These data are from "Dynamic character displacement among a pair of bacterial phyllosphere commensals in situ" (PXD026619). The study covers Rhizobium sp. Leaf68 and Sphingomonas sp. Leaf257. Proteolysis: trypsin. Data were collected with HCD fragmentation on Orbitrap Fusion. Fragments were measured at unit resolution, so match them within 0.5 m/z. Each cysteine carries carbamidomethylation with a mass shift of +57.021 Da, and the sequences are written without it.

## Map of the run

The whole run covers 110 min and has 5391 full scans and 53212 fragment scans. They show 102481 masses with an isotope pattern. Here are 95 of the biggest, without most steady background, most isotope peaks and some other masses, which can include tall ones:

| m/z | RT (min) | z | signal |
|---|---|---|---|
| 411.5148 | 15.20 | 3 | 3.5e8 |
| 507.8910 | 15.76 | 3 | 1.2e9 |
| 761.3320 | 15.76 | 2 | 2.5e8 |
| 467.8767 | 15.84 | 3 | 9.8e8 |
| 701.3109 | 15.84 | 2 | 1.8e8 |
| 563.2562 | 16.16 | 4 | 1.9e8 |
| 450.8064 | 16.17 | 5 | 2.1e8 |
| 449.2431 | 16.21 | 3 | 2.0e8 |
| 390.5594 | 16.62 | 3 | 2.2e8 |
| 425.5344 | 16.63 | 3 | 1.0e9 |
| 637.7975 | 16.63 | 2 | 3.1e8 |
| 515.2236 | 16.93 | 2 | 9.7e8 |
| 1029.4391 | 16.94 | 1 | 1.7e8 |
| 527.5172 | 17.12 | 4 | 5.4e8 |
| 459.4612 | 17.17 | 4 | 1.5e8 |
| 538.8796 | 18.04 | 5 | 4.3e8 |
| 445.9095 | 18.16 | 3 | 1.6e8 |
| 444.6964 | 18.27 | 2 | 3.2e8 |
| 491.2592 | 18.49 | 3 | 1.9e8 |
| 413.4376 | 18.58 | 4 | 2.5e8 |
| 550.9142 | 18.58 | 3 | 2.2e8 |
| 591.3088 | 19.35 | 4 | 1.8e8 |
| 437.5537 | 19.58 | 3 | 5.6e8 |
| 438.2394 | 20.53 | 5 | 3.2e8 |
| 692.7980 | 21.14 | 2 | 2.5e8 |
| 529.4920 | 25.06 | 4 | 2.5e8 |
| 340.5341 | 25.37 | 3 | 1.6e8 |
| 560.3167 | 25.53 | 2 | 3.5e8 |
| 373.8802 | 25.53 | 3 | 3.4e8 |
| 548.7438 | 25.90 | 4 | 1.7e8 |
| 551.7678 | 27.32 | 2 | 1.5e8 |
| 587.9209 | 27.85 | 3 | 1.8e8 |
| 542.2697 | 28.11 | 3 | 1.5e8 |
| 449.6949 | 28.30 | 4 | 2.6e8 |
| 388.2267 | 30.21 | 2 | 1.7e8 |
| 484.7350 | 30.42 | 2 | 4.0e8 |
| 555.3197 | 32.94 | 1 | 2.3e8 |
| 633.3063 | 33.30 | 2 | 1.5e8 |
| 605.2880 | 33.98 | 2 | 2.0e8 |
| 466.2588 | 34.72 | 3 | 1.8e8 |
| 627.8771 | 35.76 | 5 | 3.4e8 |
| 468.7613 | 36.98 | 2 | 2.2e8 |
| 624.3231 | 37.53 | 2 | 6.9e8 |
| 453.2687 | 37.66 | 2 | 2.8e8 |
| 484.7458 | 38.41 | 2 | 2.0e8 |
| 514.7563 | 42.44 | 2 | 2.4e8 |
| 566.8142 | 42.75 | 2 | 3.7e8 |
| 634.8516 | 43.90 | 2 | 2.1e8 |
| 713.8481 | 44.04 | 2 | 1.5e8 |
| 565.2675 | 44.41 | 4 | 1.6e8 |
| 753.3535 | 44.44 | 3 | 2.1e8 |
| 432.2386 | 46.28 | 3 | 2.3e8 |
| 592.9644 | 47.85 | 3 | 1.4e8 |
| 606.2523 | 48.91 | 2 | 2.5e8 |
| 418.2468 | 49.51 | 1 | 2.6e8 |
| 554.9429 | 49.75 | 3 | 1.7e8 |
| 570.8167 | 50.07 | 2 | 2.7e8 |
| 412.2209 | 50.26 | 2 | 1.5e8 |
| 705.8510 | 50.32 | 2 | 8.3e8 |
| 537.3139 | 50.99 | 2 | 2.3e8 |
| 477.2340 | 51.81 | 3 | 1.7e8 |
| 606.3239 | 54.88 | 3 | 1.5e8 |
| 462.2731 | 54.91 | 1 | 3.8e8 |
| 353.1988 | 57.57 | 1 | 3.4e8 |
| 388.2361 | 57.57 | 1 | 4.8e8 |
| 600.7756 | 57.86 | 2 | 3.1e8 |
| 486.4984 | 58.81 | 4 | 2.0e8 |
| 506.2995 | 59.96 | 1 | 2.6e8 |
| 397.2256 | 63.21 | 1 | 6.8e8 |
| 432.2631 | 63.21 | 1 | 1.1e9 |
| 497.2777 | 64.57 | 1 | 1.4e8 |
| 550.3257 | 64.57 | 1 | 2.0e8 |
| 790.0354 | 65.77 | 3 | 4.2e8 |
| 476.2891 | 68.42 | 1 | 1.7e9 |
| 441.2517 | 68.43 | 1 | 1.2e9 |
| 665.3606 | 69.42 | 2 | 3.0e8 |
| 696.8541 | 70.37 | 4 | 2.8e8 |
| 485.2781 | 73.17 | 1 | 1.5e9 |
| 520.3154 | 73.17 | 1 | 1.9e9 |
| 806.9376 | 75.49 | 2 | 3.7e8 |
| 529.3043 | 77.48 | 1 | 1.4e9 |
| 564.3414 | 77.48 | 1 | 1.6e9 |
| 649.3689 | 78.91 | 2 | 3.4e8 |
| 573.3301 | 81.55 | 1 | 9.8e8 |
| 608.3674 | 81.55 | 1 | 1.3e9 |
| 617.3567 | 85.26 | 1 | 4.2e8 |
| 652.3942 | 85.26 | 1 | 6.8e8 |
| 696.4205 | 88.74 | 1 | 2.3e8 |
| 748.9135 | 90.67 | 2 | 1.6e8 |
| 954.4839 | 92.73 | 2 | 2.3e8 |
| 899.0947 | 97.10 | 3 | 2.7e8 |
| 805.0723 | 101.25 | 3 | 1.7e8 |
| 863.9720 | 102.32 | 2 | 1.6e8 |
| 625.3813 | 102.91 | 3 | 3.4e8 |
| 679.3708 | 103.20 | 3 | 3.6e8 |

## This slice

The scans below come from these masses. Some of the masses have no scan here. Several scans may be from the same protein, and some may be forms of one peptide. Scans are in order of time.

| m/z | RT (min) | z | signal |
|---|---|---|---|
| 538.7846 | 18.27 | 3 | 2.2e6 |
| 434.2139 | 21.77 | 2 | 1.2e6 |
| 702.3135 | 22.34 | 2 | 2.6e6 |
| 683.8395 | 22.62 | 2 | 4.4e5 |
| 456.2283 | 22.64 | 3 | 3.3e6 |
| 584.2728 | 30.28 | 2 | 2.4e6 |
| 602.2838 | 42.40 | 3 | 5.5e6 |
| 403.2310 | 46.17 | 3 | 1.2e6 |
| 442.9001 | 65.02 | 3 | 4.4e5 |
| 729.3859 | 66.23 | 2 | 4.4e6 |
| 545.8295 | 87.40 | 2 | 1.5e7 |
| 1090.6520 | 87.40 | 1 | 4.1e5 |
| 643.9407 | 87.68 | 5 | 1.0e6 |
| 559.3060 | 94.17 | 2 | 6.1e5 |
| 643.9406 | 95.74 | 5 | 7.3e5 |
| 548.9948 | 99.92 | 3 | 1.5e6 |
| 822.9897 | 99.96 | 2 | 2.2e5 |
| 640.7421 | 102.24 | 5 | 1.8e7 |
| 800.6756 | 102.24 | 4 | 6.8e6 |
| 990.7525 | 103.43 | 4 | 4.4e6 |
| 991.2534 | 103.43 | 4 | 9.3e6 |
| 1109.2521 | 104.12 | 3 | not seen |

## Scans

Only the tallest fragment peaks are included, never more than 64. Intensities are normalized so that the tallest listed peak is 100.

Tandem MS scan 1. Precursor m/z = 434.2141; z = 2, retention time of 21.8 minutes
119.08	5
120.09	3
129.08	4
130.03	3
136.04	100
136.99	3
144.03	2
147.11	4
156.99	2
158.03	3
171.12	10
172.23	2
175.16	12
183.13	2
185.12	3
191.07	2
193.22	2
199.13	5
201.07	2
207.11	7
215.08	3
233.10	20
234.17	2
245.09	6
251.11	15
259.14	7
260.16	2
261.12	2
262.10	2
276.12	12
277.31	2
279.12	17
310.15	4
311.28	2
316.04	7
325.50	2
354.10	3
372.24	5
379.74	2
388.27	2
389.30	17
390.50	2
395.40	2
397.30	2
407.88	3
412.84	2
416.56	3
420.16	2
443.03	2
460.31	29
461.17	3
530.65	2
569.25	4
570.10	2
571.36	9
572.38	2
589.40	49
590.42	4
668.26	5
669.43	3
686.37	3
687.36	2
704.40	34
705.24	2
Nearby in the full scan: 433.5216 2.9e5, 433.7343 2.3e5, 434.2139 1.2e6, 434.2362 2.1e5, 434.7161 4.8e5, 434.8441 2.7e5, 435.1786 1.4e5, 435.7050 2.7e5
Top hit: YDEALTR
Match confidence: 0.99
From: Glycosyltransferase RgtA/B/C/D-like domain-containing protein (N4G62_09805, A0ABU5LQV9, Sphingomonas sanguinis)
Fragment assignments:
175.16 → y1
276.12 → y2
389.30 → y3
460.31 → y4
589.40 → y5
704.40 → y6
279.12 → b2
259.14 → y2-17
372.24 → y3-17
571.36 → y5-18
686.37 → y6-18
251.11 → a2
390.50 → y3 M+1
590.42 → y5 M+1
705.24 → y6 M+1

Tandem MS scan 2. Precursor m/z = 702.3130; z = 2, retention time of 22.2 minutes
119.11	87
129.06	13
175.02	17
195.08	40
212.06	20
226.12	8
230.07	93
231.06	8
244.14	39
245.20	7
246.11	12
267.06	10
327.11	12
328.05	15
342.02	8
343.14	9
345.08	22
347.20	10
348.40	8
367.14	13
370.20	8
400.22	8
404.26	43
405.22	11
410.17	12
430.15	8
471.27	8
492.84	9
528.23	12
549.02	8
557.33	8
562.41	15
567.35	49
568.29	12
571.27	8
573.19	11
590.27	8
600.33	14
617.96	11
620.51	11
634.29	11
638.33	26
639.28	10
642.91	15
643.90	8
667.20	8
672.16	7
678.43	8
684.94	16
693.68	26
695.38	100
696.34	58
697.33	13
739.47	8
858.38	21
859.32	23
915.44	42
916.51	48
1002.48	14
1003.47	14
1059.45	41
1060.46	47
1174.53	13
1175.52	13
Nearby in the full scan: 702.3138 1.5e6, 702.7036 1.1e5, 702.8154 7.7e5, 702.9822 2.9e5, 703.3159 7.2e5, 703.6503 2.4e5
Top hit: TQDGSGYGAYGTAR
Match confidence: 0.99
From: Carboxypeptidase Q (N4G62_01370, A0ABU5LL69, Sphingomonas sanguinis)
Fragment assignments:
175.02 → y1
246.11 → y2
347.20 → y3
404.26 → y4
567.35 → y5
638.33 → y6
695.38 → y7
858.38 → y8
430.15 → y8^2
915.44 → y9
1002.48 → y10
1059.45 → y11
1174.53 → y12
230.07 → b2
345.08 → b3
678.43 → y7-17
212.06 → b2-18
327.11 → b3-18
328.05 → b3-17
471.27 → b5-18
528.23 → b6-18
405.22 → y4 M+1
568.29 → y5 M+1
639.28 → y6 M+1
696.34 → y7 M+1

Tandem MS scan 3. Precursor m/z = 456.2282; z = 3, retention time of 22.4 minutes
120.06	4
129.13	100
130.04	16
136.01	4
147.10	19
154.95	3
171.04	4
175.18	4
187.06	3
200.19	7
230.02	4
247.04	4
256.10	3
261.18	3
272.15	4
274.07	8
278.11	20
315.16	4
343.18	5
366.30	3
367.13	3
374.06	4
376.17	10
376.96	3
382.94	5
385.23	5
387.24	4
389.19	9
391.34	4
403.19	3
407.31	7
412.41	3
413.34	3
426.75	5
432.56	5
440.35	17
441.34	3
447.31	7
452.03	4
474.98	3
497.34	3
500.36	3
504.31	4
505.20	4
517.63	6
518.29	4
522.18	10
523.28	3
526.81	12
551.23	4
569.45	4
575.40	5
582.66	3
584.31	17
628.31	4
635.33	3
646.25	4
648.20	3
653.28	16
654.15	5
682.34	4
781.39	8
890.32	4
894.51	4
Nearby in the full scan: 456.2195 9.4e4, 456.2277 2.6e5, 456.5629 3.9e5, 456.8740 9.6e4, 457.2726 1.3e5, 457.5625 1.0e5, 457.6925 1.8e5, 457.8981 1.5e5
Top hit: AKDGTLKMDEMK
Match confidence: 0.99
From: Dihydrolipoyllysine-residue succinyltransferase component of 2-oxoglutarate dehydrogenase complex (NS319_07815, A0A147HZF7, Sphingomonas sanguinis)
Fragment assignments:
147.10 → y1
278.11 → y2
522.18 → y4
653.28 → y5
781.39 → y6
391.34 → y6^2
894.51 → y7
526.81 → y9^2
584.31 → y10^2
200.19 → b2
315.16 → b3
129.13 → y1-18
389.19 → y3-18
505.20 → y4-17
523.28 → y4 M+1
654.15 → y5 M+1

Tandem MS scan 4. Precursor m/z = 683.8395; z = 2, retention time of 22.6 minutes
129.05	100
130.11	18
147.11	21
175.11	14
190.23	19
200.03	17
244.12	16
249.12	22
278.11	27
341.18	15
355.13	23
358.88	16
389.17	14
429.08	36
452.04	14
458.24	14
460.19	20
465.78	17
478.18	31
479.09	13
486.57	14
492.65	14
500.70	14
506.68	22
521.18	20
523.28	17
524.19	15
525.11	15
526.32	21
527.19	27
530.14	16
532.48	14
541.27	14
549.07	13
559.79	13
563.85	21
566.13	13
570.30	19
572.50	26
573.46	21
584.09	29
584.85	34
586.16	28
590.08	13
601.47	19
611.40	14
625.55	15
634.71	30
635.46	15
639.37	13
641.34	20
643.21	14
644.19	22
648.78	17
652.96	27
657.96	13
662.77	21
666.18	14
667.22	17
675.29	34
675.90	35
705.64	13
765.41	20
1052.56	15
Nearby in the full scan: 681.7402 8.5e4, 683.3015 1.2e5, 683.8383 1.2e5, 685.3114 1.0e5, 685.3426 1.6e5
The same neutral mass as scan 3, at another charge and at about the same time. The peaks in common include scan 3's b2, y1 and y2.
Top hit: AKDGTLKMDEMK
Match confidence: 0.99
From: Dihydrolipoyllysine-residue succinyltransferase component of 2-oxoglutarate dehydrogenase complex (NS319_07815, A0A147HZF7, Sphingomonas sanguinis)
Fragment assignments:
147.11 → y1
278.11 → y2
1052.56 → y9
200.03 → b2
586.16 → b6
129.05 → y1-18
355.13 → b4-17

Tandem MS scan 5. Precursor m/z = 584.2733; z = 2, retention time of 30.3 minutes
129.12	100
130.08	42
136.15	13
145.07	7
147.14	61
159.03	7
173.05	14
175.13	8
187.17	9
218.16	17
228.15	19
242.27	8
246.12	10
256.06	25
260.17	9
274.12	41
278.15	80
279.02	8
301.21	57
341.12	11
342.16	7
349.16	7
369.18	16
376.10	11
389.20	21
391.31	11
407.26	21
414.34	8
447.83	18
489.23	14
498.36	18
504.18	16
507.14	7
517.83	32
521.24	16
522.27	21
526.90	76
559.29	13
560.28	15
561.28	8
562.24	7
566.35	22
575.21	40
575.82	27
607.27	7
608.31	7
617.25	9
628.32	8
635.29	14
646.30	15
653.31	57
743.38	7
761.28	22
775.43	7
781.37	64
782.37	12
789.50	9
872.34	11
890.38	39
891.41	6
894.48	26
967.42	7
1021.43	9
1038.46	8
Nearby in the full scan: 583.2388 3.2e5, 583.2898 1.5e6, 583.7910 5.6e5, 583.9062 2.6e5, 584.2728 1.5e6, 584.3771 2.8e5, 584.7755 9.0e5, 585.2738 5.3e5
Against scan 3, the neutral mass is about 199.13 Da lighter. Recurring here: scan 3's y1, y2, y4, y5, y6, y6^2, y7 and y9^2.
Top hit: DGTLKMDEMK
Match confidence: 0.99
From: Dihydrolipoyllysine-residue succinyltransferase component of 2-oxoglutarate dehydrogenase complex (NS319_07815, A0A147HZF7, Sphingomonas sanguinis)
Fragment assignments:
147.14 → y1
278.15 → y2
407.26 → y3
522.27 → y4
653.31 → y5
781.37 → y6
391.31 → y6^2
894.48 → y7
447.83 → y7^2
526.90 → y9^2
173.05 → b2
274.12 → b3
646.30 → b6
761.28 → b7
890.38 → b8
1021.43 → b9
129.12 → y1-18
260.17 → y2-18
389.20 → y3-18
504.18 → y4-18
635.29 → y5-18
256.06 → b3-18
369.18 → b4-18
628.32 → b6-18
743.38 → b7-18
872.34 → b8-18
145.07 → a2
246.12 → a3
498.36 → y8^2 or b5-17
575.21 → prec-18^2
782.37 → y6 M+1
891.41 → b8 M+1

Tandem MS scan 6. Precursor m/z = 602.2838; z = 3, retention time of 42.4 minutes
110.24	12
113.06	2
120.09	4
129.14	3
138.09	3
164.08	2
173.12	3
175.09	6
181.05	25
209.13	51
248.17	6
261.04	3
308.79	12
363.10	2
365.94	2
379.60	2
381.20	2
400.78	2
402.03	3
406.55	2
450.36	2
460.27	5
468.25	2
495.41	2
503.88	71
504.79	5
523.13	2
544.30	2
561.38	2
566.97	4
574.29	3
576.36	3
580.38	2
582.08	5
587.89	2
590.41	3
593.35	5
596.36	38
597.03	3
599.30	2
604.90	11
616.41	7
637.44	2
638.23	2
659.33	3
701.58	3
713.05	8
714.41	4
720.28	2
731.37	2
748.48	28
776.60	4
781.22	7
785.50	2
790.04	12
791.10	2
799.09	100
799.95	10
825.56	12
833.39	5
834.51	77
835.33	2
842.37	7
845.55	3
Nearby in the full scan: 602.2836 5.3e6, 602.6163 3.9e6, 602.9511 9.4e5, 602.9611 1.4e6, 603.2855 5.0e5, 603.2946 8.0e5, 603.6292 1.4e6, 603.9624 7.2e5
Top hit: HATASESDFGADRVWR
Match confidence: 0.99
From: Carboxypeptidase Q (N4G62_01370, A0ABU5LL69, Sphingomonas sanguinis)
Fragment assignments:
175.09 → y1
460.27 → y3
616.41 → y4
308.79 → y4^2
731.37 → y5
503.88 → y8^2
561.38 → y9^2
604.90 → y10^2
748.48 → y13^2
799.09 → y14^2
834.51 → y15^2
209.13 → b2
381.20 → b4
468.25 → b5
599.30 → y4-17
790.04 → y14-18^2
825.56 → y15-18^2
181.05 → a2 or y2^2
596.36 → prec-18^3
120.09 → imm F

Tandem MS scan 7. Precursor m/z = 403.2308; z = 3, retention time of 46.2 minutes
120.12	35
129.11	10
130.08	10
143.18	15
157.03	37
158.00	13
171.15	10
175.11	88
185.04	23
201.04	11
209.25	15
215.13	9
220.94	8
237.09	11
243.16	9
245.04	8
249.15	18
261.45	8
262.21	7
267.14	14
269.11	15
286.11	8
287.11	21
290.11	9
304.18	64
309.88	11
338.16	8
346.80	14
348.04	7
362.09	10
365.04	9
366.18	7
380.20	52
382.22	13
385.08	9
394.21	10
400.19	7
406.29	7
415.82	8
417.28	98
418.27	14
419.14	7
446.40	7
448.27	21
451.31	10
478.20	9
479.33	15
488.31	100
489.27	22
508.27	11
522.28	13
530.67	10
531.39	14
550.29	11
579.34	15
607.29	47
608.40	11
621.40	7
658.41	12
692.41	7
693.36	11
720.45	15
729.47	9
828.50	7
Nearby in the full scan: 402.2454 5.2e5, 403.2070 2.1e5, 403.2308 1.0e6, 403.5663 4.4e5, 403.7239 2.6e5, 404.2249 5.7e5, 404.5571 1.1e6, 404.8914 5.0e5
Top hit: LEHVAGLALER
Match confidence: 0.99
From: Glycosyltransferase RgtA/B/C/D-like domain-containing protein (N4G62_09805, A0ABU5LQV9, Sphingomonas sanguinis)
Fragment assignments:
175.11 → y1
304.18 → y2
417.28 → y3
209.25 → y3^2
488.31 → y4
658.41 → y6
729.47 → y7
828.50 → y8
243.16 → b2
380.20 → b3
479.33 → b4
550.29 → b5
607.29 → b6
720.45 → b7
287.11 → y2-17
400.19 → y3-17
508.27 → b10-18^2
215.13 → a2
451.31 → a4
418.27 → y3 M+1
489.27 → y4 M+1
608.40 → b6 M+1

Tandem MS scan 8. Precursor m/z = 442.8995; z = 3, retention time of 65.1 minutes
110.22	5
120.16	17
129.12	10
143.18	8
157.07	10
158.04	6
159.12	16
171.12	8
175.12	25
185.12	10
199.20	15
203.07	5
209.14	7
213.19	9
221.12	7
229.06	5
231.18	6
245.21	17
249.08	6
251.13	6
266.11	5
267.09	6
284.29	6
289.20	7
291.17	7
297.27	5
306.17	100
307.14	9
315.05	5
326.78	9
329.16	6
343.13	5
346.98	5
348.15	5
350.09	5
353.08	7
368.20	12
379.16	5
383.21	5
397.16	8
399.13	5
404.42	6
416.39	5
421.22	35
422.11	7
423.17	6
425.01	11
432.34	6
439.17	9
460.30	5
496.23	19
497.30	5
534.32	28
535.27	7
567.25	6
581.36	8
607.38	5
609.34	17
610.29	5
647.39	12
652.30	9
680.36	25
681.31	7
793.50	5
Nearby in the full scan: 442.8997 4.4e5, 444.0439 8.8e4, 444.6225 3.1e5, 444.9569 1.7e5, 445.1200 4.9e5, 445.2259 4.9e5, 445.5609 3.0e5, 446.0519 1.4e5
Top hit: TEHAGIALLDMR
Match confidence: 0.99
From: Glycoside hydrolase family 92 protein (N4G62_00135, A0ABU5LKI2, Sphingomonas sanguinis)
Fragment assignments:
175.12 → y1
306.17 → y2
421.22 → y3
534.32 → y4
647.39 → y5
416.39 → y7^2
231.18 → b2
368.20 → b3
439.17 → b4
496.23 → b5
609.34 → b6
680.36 → b7
793.50 → b8
397.16 → b8^2
157.07 → y1-18
289.20 → y2-17
213.19 → b2-18
110.22 → imm H
422.11 → y3 M+1
497.30 → b5 M+1
535.27 → y4 M+1
610.29 → b6 M+1
681.31 → b7 M+1

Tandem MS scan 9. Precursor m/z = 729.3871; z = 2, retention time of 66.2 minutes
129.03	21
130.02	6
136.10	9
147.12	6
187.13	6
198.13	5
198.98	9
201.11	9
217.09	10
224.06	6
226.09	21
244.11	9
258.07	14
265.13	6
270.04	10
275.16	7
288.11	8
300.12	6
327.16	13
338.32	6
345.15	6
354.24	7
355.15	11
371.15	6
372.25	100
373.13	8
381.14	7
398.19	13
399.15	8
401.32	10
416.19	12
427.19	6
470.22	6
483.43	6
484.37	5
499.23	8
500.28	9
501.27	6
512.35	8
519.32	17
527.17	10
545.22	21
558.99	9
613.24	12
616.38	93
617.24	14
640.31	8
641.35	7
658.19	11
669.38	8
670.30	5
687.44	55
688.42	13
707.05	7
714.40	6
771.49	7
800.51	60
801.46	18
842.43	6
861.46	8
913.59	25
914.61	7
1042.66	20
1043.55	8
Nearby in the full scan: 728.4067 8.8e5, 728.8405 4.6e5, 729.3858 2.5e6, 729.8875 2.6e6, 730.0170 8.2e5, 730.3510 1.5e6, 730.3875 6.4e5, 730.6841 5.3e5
Top hit: GAESAEIIAPFPQK
Match confidence: 0.99
From: Carboxypeptidase Q (N4G62_01370, A0ABU5LL69, Sphingomonas sanguinis)
Fragment assignments:
147.12 → y1
275.16 → y2
372.25 → y3
519.32 → y4
616.38 → y5
687.44 → y6
800.51 → y7
913.59 → y8
1042.66 → y9
129.03 → b2
258.07 → b3
345.15 → b4
416.19 → b5
545.22 → b6
658.19 → b7
771.49 → b8
842.43 → b9
354.24 → y3-18
355.15 → y3-17
669.38 → y6-18
327.16 → b4-18
398.19 → b5-18
527.17 → b6-18
640.31 → b7-18
373.13 → y3 M+1
617.24 → y5 M+1
688.42 → y6 M+1
801.46 → y7 M+1
914.61 → y8 M+1
1043.55 → y9 M+1

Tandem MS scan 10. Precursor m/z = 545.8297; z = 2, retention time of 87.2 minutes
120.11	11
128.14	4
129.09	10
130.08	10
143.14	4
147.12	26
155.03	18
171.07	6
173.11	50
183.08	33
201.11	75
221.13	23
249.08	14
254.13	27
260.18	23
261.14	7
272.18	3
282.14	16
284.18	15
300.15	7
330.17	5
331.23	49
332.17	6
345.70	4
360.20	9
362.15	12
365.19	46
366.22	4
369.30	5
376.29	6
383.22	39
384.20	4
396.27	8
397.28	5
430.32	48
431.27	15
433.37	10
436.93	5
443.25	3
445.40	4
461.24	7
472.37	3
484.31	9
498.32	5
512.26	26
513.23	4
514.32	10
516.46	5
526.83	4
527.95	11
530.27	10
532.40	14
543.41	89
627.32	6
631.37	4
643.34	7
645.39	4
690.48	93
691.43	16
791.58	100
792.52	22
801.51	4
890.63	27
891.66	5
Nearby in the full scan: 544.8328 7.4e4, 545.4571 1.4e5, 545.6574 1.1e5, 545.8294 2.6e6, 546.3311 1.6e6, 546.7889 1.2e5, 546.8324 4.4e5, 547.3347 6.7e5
Top hit: EAVTFLVALK
Match confidence: 0.99
From: Dihydrolipoyllysine-residue succinyltransferase component of 2-oxoglutarate dehydrogenase complex (NS319_07815, A0A147HZF7, Sphingomonas sanguinis)
Fragment assignments:
147.12 → y1
260.18 → y2
331.23 → y3
430.32 → y4
543.41 → y5
690.48 → y6
791.58 → y7
396.27 → y7^2
890.63 → y8
201.11 → b2
300.15 → b3
129.09 → y1-18
183.08 → b2-18
282.14 → b3-18
383.22 → b4-18
530.27 → b5-18
643.34 → b6-18
173.11 → a2
120.11 → imm F
431.27 → y4 M+1
691.43 → y6 M+1
792.52 → y7 M+1
891.66 → y8 M+1

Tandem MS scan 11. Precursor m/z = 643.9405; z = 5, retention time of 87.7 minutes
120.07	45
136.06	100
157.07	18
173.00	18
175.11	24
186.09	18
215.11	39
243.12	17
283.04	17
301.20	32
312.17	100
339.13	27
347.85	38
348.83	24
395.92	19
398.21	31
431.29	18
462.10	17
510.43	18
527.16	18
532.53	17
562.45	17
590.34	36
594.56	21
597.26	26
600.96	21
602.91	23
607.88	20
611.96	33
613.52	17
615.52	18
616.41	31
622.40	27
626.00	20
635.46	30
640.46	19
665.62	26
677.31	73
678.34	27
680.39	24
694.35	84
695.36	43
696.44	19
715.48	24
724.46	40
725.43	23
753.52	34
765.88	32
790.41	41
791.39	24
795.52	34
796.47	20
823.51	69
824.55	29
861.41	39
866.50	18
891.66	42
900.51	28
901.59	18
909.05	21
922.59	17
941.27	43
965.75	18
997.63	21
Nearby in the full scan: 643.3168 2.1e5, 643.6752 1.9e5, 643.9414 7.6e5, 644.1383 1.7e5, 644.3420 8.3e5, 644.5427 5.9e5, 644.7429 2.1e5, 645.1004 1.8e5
Top hit: IEERPVVVDGQIVIRPMM[Oxidation]YLALSYDHR
Match confidence: 0.50
Could also be: IEERPVVVDGQIVIRPM[Oxidation]MYLALSYDHR (prob. 0.45)
Same sequence; the site is what is uncertain.
From: Dihydrolipoyllysine-residue succinyltransferase component of 2-oxoglutarate dehydrogenase complex (NS319_07815, A0A147HZF7, Sphingomonas sanguinis)
Fragment assignments (top candidate):
175.11 → y1
312.17 → y2
590.34 → y4
677.31 → y5
339.13 → y5^2
790.41 → y6
395.92 → y6^2
861.41 → y7
431.29 → y7^2
891.66 → y14^2
941.27 → y15^2
997.63 → y16^2
665.62 → y16^3
243.12 → b2
724.46 → b6
823.51 → b7
922.59 → b8
611.96 → b11^2
215.11 → a2
157.07 → y1-18 or y2^2
640.46 → prec-18^5
136.06 → imm Y
678.34 → y5 M+1
725.43 → b6 M+1
791.39 → y6 M+1
824.55 → b7 M+1

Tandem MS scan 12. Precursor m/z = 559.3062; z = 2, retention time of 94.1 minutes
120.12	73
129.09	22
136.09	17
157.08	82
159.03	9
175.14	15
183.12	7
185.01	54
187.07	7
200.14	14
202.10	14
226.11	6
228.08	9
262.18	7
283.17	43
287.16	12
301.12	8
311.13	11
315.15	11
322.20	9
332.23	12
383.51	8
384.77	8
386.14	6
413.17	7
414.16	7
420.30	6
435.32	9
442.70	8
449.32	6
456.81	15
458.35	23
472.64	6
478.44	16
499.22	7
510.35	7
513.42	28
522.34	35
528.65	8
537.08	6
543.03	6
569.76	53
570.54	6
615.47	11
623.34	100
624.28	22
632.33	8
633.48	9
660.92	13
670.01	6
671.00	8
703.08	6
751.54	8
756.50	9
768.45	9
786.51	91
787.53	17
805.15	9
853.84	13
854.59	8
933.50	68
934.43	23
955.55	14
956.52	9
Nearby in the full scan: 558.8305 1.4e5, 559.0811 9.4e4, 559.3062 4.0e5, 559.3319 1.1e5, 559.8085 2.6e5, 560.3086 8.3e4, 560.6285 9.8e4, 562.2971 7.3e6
Top hit: ALFYTSLFR
Match confidence: 0.99
From: Glycoside hydrolase family 92 protein (N4G62_00135, A0ABU5LKI2, Sphingomonas sanguinis)
Fragment assignments:
175.14 → y1
322.20 → y2
435.32 → y3
522.34 → y4
623.34 → y5
786.51 → y6
933.50 → y7
185.01 → b2
332.23 → b3
157.08 → a2 or y1-18
768.45 → y6-18 or a7
120.12 → imm F
136.09 → imm Y
624.28 → y5 M+1
787.53 → y6 M+1
934.43 → y7 M+1

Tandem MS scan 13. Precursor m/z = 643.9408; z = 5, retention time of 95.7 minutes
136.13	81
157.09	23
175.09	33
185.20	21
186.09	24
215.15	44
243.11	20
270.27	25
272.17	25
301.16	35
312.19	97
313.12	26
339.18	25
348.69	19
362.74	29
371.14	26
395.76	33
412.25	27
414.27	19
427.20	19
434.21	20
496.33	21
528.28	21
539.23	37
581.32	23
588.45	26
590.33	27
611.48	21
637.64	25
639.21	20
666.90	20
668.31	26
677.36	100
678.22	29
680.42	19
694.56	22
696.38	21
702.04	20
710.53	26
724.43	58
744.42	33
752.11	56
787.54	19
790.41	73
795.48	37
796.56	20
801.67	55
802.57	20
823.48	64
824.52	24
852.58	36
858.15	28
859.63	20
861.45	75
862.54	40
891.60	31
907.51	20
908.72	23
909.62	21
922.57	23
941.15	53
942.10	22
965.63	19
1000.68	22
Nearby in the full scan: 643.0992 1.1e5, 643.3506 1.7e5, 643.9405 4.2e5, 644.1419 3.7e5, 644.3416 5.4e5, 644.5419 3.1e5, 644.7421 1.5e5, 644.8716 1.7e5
Top hit: IEERPVVVDGQIVIRPMM[Oxidation]YLALSYDHR
Match confidence: 0.55
Could also be: IEERPVVVDGQIVIRPM[Oxidation]MYLALSYDHR (prob. 0.40)
Same sequence; the site is what is uncertain.
From: Dihydrolipoyllysine-residue succinyltransferase component of 2-oxoglutarate dehydrogenase complex (NS319_07815, A0A147HZF7, Sphingomonas sanguinis)
Fragment assignments (top candidate):
175.09 → y1
312.19 → y2
427.20 → y3
590.33 → y4
677.36 → y5
339.18 → y5^2
790.41 → y6
395.76 → y6^2
861.45 → y7
891.60 → y14^2
941.15 → y15^2
243.11 → b2
528.28 → b4
724.43 → b6
362.74 → b6^2
823.48 → b7
412.25 → b7^2
922.57 → b8
668.31 → b12^2
852.58 → b15^2
215.15 → a2
696.38 → a6
136.13 → imm Y
678.22 → y5 M+1
824.52 → b7 M+1
862.54 → y7 M+1

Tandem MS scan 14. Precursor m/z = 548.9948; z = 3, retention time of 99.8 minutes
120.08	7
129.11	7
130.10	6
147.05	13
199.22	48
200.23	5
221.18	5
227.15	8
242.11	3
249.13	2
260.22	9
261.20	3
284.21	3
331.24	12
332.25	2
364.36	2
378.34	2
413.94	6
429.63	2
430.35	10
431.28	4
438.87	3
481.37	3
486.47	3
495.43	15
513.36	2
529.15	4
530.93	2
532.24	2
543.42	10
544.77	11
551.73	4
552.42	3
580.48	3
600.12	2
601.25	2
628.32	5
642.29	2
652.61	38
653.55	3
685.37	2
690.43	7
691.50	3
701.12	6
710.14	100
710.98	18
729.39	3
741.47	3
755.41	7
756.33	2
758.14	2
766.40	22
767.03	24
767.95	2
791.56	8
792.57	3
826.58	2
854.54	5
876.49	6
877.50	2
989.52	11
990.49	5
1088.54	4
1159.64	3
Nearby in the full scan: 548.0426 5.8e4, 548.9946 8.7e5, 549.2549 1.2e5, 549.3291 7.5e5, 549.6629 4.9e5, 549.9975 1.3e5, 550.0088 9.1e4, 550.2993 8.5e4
Compared with scan 10, this peptide measures about 554.32 Da heavier. Recurring here: that scan's y1, y2, y3, y4, y5, y6 and y7. Shifted by that mass: that scan's b2 to 755.41 (b7 here), b3 to 854.54 (b8 here).
Top hit: IIDGREAVTFLVALK
Match confidence: 0.99
From: Dihydrolipoyllysine-residue succinyltransferase component of 2-oxoglutarate dehydrogenase complex (NS319_07815, A0A147HZF7, Sphingomonas sanguinis)
Fragment assignments:
147.05 → y1
260.22 → y2
331.24 → y3
430.35 → y4
543.42 → y5
690.43 → y6
791.56 → y7
481.37 → y9^2
652.61 → y12^2
710.14 → y13^2
766.40 → y14^2
227.15 → b2
755.41 → b7
378.34 → b7^2
854.54 → b8
551.73 → b10^2
129.11 → y1-18
199.22 → a2
120.08 → imm F
431.28 → y4 M+1
691.50 → y6 M+1
756.33 → b7 M+1
792.57 → y7 M+1

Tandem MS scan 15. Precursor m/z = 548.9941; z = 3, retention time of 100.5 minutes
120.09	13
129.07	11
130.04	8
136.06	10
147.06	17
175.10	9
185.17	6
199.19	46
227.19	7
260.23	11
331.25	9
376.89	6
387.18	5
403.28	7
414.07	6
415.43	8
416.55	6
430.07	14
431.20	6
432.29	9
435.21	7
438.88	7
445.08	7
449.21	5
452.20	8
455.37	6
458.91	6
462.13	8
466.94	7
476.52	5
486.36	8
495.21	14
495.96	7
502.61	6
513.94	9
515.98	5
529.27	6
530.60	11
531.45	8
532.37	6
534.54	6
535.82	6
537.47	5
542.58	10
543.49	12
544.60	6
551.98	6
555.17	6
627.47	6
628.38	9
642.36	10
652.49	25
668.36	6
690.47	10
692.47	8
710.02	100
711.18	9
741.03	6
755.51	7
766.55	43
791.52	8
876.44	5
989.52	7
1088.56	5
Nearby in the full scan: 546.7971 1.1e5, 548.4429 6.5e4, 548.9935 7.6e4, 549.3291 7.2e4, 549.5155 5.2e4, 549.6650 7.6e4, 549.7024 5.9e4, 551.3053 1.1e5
Same precursor as scan 14. Shared peaks include scan 14's y2, y3, y5, y6, y7, y12^2, y13^2 and y14^2.
Top hit: IIDGREAVTFLVALK
Match confidence: 0.99
From: Dihydrolipoyllysine-residue succinyltransferase component of 2-oxoglutarate dehydrogenase complex (NS319_07815, A0A147HZF7, Sphingomonas sanguinis)
Fragment assignments:
147.06 → y1
260.23 → y2
331.25 → y3
543.49 → y5
690.47 → y6
791.52 → y7
652.49 → y12^2
710.02 → y13^2
766.55 → y14^2
227.19 → b2
755.51 → b7
551.98 → b10^2
129.07 → y1-18
741.03 → b14-18^2
199.19 → a2
120.09 → imm F

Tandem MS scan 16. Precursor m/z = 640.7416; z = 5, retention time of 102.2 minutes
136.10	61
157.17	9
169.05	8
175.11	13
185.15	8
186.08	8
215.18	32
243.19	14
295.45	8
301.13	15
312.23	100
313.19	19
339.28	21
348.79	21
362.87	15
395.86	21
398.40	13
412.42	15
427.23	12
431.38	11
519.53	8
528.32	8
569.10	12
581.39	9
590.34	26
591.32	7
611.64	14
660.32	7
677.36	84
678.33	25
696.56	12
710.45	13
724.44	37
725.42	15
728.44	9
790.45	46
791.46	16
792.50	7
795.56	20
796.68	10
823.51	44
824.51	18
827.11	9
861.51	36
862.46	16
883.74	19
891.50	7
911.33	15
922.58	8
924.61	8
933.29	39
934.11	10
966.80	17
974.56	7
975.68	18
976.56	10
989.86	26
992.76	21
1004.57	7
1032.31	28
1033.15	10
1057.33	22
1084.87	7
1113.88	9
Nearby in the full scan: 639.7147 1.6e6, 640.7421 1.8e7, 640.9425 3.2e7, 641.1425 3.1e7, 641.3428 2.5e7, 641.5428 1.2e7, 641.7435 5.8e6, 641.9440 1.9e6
Top hit: IEERPVVVDGQIVIRPMMYLALSYDHR
Match confidence: 0.99
From: Dihydrolipoyllysine-residue succinyltransferase component of 2-oxoglutarate dehydrogenase complex (NS319_07815, A0A147HZF7, Sphingomonas sanguinis)
Fragment assignments:
175.11 → y1
312.23 → y2
427.23 → y3
590.34 → y4
677.36 → y5
339.28 → y5^2
790.45 → y6
395.86 → y6^2
861.51 → y7
431.38 → y7^2
974.56 → y8
827.11 → y13^2
883.74 → y14^2
933.29 → y15^2
989.86 → y16^2
891.50 → y23^3
243.19 → b2
528.32 → b4
724.44 → b6
362.87 → b6^2
823.51 → b7
412.42 → b7^2
922.58 → b8
519.53 → b9^2
966.80 → b17^2
1032.31 → b18^2
1113.88 → b19^2
215.18 → a2
795.56 → a7
136.10 → imm Y
591.32 → y4 M+1
678.33 → y5 M+1
725.42 → b6 M+1
791.46 → y6 M+1
824.51 → b7 M+1
862.46 → y7 M+1

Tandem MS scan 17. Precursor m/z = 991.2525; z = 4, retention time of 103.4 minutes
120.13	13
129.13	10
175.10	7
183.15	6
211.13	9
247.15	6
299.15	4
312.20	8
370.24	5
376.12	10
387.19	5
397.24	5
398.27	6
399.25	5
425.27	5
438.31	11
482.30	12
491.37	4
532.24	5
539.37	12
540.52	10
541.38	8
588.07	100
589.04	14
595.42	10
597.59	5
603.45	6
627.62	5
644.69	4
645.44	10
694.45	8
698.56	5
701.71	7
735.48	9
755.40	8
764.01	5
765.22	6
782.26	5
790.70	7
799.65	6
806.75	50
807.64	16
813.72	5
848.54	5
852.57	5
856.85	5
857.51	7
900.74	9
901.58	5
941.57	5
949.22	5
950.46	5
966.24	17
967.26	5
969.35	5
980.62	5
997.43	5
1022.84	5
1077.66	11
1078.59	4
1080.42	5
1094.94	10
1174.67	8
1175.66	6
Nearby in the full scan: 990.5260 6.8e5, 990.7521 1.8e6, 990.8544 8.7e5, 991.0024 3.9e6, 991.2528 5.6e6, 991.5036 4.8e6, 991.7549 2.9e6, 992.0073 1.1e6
Top hit: MDEMKGGTFTISNGGVFGSLMSTPIINPPQSAVLGLHR picked at isotope +2
Match confidence: 0.80
Could also be: MDEMKGGTFTISNGGVFGSLMSTPIIN[Deamidated]PPQSAVLGLHR picked at isotope +1 (prob. 0.10); MDEMKGGTFTISN[Deamidated]GGVFGSLMSTPIINPPQSAVLGLHR picked at isotope +1 (prob. 0.10)
Either deamidation, or the instrument picked a heavier isotope.
From: Dihydrolipoyllysine-residue succinyltransferase component of 2-oxoglutarate dehydrogenase complex (NS319_07815, A0A147HZF7, Sphingomonas sanguinis)
Fragment assignments (top candidate):
175.10 → y1
312.20 → y2
425.27 → y3
482.30 → y4
595.42 → y5
694.45 → y6
852.57 → y8
980.62 → y9
1077.66 → y10
539.37 → y10^2
1174.67 → y11
588.07 → y11^2
806.75 → y15^2
900.74 → y17^2
966.24 → y18^2
1022.84 → y19^2
1094.94 → y21^2
247.15 → b2
376.12 → b3
997.43 → b9
735.48 → b14^2
764.01 → b15^2
1080.42 → b10-18
120.13 → imm F
1078.59 → y10 M+1
1175.66 → y11 M+1

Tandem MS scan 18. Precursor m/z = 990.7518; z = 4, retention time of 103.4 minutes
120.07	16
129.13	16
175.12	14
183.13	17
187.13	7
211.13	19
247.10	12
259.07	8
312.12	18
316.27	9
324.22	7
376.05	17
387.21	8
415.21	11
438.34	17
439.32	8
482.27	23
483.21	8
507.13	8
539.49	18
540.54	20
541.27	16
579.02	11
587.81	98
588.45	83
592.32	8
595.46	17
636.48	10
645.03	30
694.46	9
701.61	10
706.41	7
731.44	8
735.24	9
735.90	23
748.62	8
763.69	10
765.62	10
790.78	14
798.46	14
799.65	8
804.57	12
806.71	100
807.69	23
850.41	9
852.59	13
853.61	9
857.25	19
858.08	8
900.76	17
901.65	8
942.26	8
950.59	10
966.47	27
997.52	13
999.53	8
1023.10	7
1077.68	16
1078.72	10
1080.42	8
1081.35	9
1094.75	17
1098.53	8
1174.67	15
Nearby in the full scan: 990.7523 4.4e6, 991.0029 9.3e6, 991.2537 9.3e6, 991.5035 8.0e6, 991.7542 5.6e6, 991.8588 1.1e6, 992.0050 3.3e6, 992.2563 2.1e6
Top hit: MDEMKGGTFTISNGGVFGSLMSTPIINPPQSAVLGLHR
Match confidence: 0.99
From: Dihydrolipoyllysine-residue succinyltransferase component of 2-oxoglutarate dehydrogenase complex (NS319_07815, A0A147HZF7, Sphingomonas sanguinis)
Fragment assignments:
175.12 → y1
312.12 → y2
482.27 → y4
595.46 → y5
694.46 → y6
765.62 → y7
852.59 → y8
1077.68 → y10
539.49 → y10^2
1174.67 → y11
587.81 → y11^2
645.03 → y12^2
701.61 → y13^2
806.71 → y15^2
857.25 → y16^2
900.76 → y17^2
1094.75 → y21^2
247.10 → b2
376.05 → b3
507.13 → b4
850.41 → b8
997.52 → b9
1098.53 → b10
735.24 → b14^2
748.62 → y7-17
731.44 → b7-18
1080.42 → b10-18
1081.35 → b21^2 or b10-17
120.07 → imm F
483.21 → y4 M+1
1078.72 → y10 M+1

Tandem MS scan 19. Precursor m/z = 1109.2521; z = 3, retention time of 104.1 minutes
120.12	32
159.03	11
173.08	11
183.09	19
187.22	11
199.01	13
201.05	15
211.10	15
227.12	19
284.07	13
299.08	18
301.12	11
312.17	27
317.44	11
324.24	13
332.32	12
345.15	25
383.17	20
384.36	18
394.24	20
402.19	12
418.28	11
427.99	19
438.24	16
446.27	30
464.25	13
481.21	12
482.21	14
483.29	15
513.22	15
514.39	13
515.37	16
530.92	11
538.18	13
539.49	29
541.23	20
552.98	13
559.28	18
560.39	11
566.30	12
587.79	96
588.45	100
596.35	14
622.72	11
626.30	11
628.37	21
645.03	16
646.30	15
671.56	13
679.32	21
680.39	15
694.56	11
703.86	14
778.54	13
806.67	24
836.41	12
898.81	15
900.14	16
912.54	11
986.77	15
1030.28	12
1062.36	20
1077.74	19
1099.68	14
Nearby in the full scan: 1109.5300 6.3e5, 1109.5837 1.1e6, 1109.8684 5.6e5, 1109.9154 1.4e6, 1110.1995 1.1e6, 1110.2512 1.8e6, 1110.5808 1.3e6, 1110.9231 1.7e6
Relative to scan 18, the neutral mass is about 634.24 Da lighter. Recurring here: that scan's y2, y4, y6, y10, y10^2 and y11^2. Shifted by that mass: scan 18's b10 to 464.25 (b5 here).
Top hit: GGTFTISNGGVFGSLMSTPIINPPQSAVLGLHR
Match confidence: 0.90
From: Dihydrolipoyllysine-residue succinyltransferase component of 2-oxoglutarate dehydrogenase complex (NS319_07815, A0A147HZF7, Sphingomonas sanguinis)
Fragment assignments:
312.17 → y2
482.21 → y4
694.56 → y6
1077.74 → y10
539.49 → y10^2
587.79 → y11^2
464.25 → b5
778.54 → b8
345.15 → b4-18
446.27 → b5-18
559.28 → b6-18
646.30 → b7-18
120.12 → imm F

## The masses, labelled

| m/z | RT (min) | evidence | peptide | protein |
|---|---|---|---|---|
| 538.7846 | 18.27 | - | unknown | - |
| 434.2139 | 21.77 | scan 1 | YDEALTR | Glycosyltransferase RgtA/B/C/D-like domain-containing protein (A0ABU5LQV9) |
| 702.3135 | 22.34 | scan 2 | TQDGSGYGAYGTAR | Carboxypeptidase Q (A0ABU5LL69) |
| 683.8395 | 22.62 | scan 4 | AKDGTLKMDEMK | Dihydrolipoyllysine-residue succinyltransferase component of 2-oxoglutarate dehydrogenase complex (A0A147HZF7) |
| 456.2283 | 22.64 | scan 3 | AKDGTLKMDEMK | Dihydrolipoyllysine-residue succinyltransferase component of 2-oxoglutarate dehydrogenase complex (A0A147HZF7) |
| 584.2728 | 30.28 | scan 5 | DGTLKMDEMK | Dihydrolipoyllysine-residue succinyltransferase component of 2-oxoglutarate dehydrogenase complex (A0A147HZF7) |
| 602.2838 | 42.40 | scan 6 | HATASESDFGADRVWR | Carboxypeptidase Q (A0ABU5LL69) |
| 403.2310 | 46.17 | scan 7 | LEHVAGLALER | Glycosyltransferase RgtA/B/C/D-like domain-containing protein (A0ABU5LQV9) |
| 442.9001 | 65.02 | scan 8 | TEHAGIALLDMR | Glycoside hydrolase family 92 protein (A0ABU5LKI2) |
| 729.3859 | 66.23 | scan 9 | GAESAEIIAPFPQK | Carboxypeptidase Q (A0ABU5LL69) |
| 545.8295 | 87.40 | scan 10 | EAVTFLVALK | Dihydrolipoyllysine-residue succinyltransferase component of 2-oxoglutarate dehydrogenase complex (A0A147HZF7) |
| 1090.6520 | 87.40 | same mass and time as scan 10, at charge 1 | EAVTFLVALK | Dihydrolipoyllysine-residue succinyltransferase component of 2-oxoglutarate dehydrogenase complex (A0A147HZF7) |
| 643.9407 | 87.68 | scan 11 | IEERPVVVDGQIVIRPMM[Oxidation]YLALSYDHR (site uncertain) | Dihydrolipoyllysine-residue succinyltransferase component of 2-oxoglutarate dehydrogenase complex (A0A147HZF7) |
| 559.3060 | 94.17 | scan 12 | ALFYTSLFR | Glycoside hydrolase family 92 protein (A0ABU5LKI2) |
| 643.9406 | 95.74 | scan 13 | IEERPVVVDGQIVIRPMM[Oxidation]YLALSYDHR (site uncertain) | Dihydrolipoyllysine-residue succinyltransferase component of 2-oxoglutarate dehydrogenase complex (A0A147HZF7) |
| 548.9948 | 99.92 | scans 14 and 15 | IIDGREAVTFLVALK | Dihydrolipoyllysine-residue succinyltransferase component of 2-oxoglutarate dehydrogenase complex (A0A147HZF7) |
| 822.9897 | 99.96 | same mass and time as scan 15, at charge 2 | IIDGREAVTFLVALK | Dihydrolipoyllysine-residue succinyltransferase component of 2-oxoglutarate dehydrogenase complex (A0A147HZF7) |
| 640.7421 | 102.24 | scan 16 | IEERPVVVDGQIVIRPMMYLALSYDHR | Dihydrolipoyllysine-residue succinyltransferase component of 2-oxoglutarate dehydrogenase complex (A0A147HZF7) |
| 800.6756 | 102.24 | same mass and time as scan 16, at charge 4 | IEERPVVVDGQIVIRPMMYLALSYDHR | Dihydrolipoyllysine-residue succinyltransferase component of 2-oxoglutarate dehydrogenase complex (A0A147HZF7) |
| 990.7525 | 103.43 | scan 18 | MDEMKGGTFTISNGGVFGSLMSTPIINPPQSAVLGLHR | Dihydrolipoyllysine-residue succinyltransferase component of 2-oxoglutarate dehydrogenase complex (A0A147HZF7) |
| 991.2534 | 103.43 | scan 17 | MDEMKGGTFTISNGGVFGSLMSTPIINPPQSAVLGLHR picked at isotope +2 (uncertain) | Dihydrolipoyllysine-residue succinyltransferase component of 2-oxoglutarate dehydrogenase complex (A0A147HZF7) |
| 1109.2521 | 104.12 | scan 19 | GGTFTISNGGVFGSLMSTPIINPPQSAVLGLHR | Dihydrolipoyllysine-residue succinyltransferase component of 2-oxoglutarate dehydrogenase complex (A0A147HZF7) |

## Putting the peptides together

- Scans 1 and 7: 2 peptides of Glycosyltransferase RgtA/B/C/D-like domain-containing protein (N4G62_09805, A0ABU5LQV9, Sphingomonas sanguinis). These scans cover residues 412-422 and 493-499 of its 553 residues.
- Scans 2, 6 and 9: 3 peptides of Carboxypeptidase Q (N4G62_01370, A0ABU5LL69, Sphingomonas sanguinis). These scans cover residues 101-114, 166-179 and 346-361 of its 465 residues.
- Scans 3, 4, 5, 10, 11, 13, 14, 15, 16, 17, 18 and 19: 7 peptides of Dihydrolipoyllysine-residue succinyltransferase component of 2-oxoglutarate dehydrogenase complex (NS319_07815, A0A147HZF7, Sphingomonas sanguinis). These scans cover residues 310-396 of its 409 residues.
- Scans 8 and 12: 2 peptides of Glycoside hydrolase family 92 protein (N4G62_00135, A0ABU5LKI2, Sphingomonas sanguinis). These scans cover residues 279-287 and 373-384 of its 670 residues.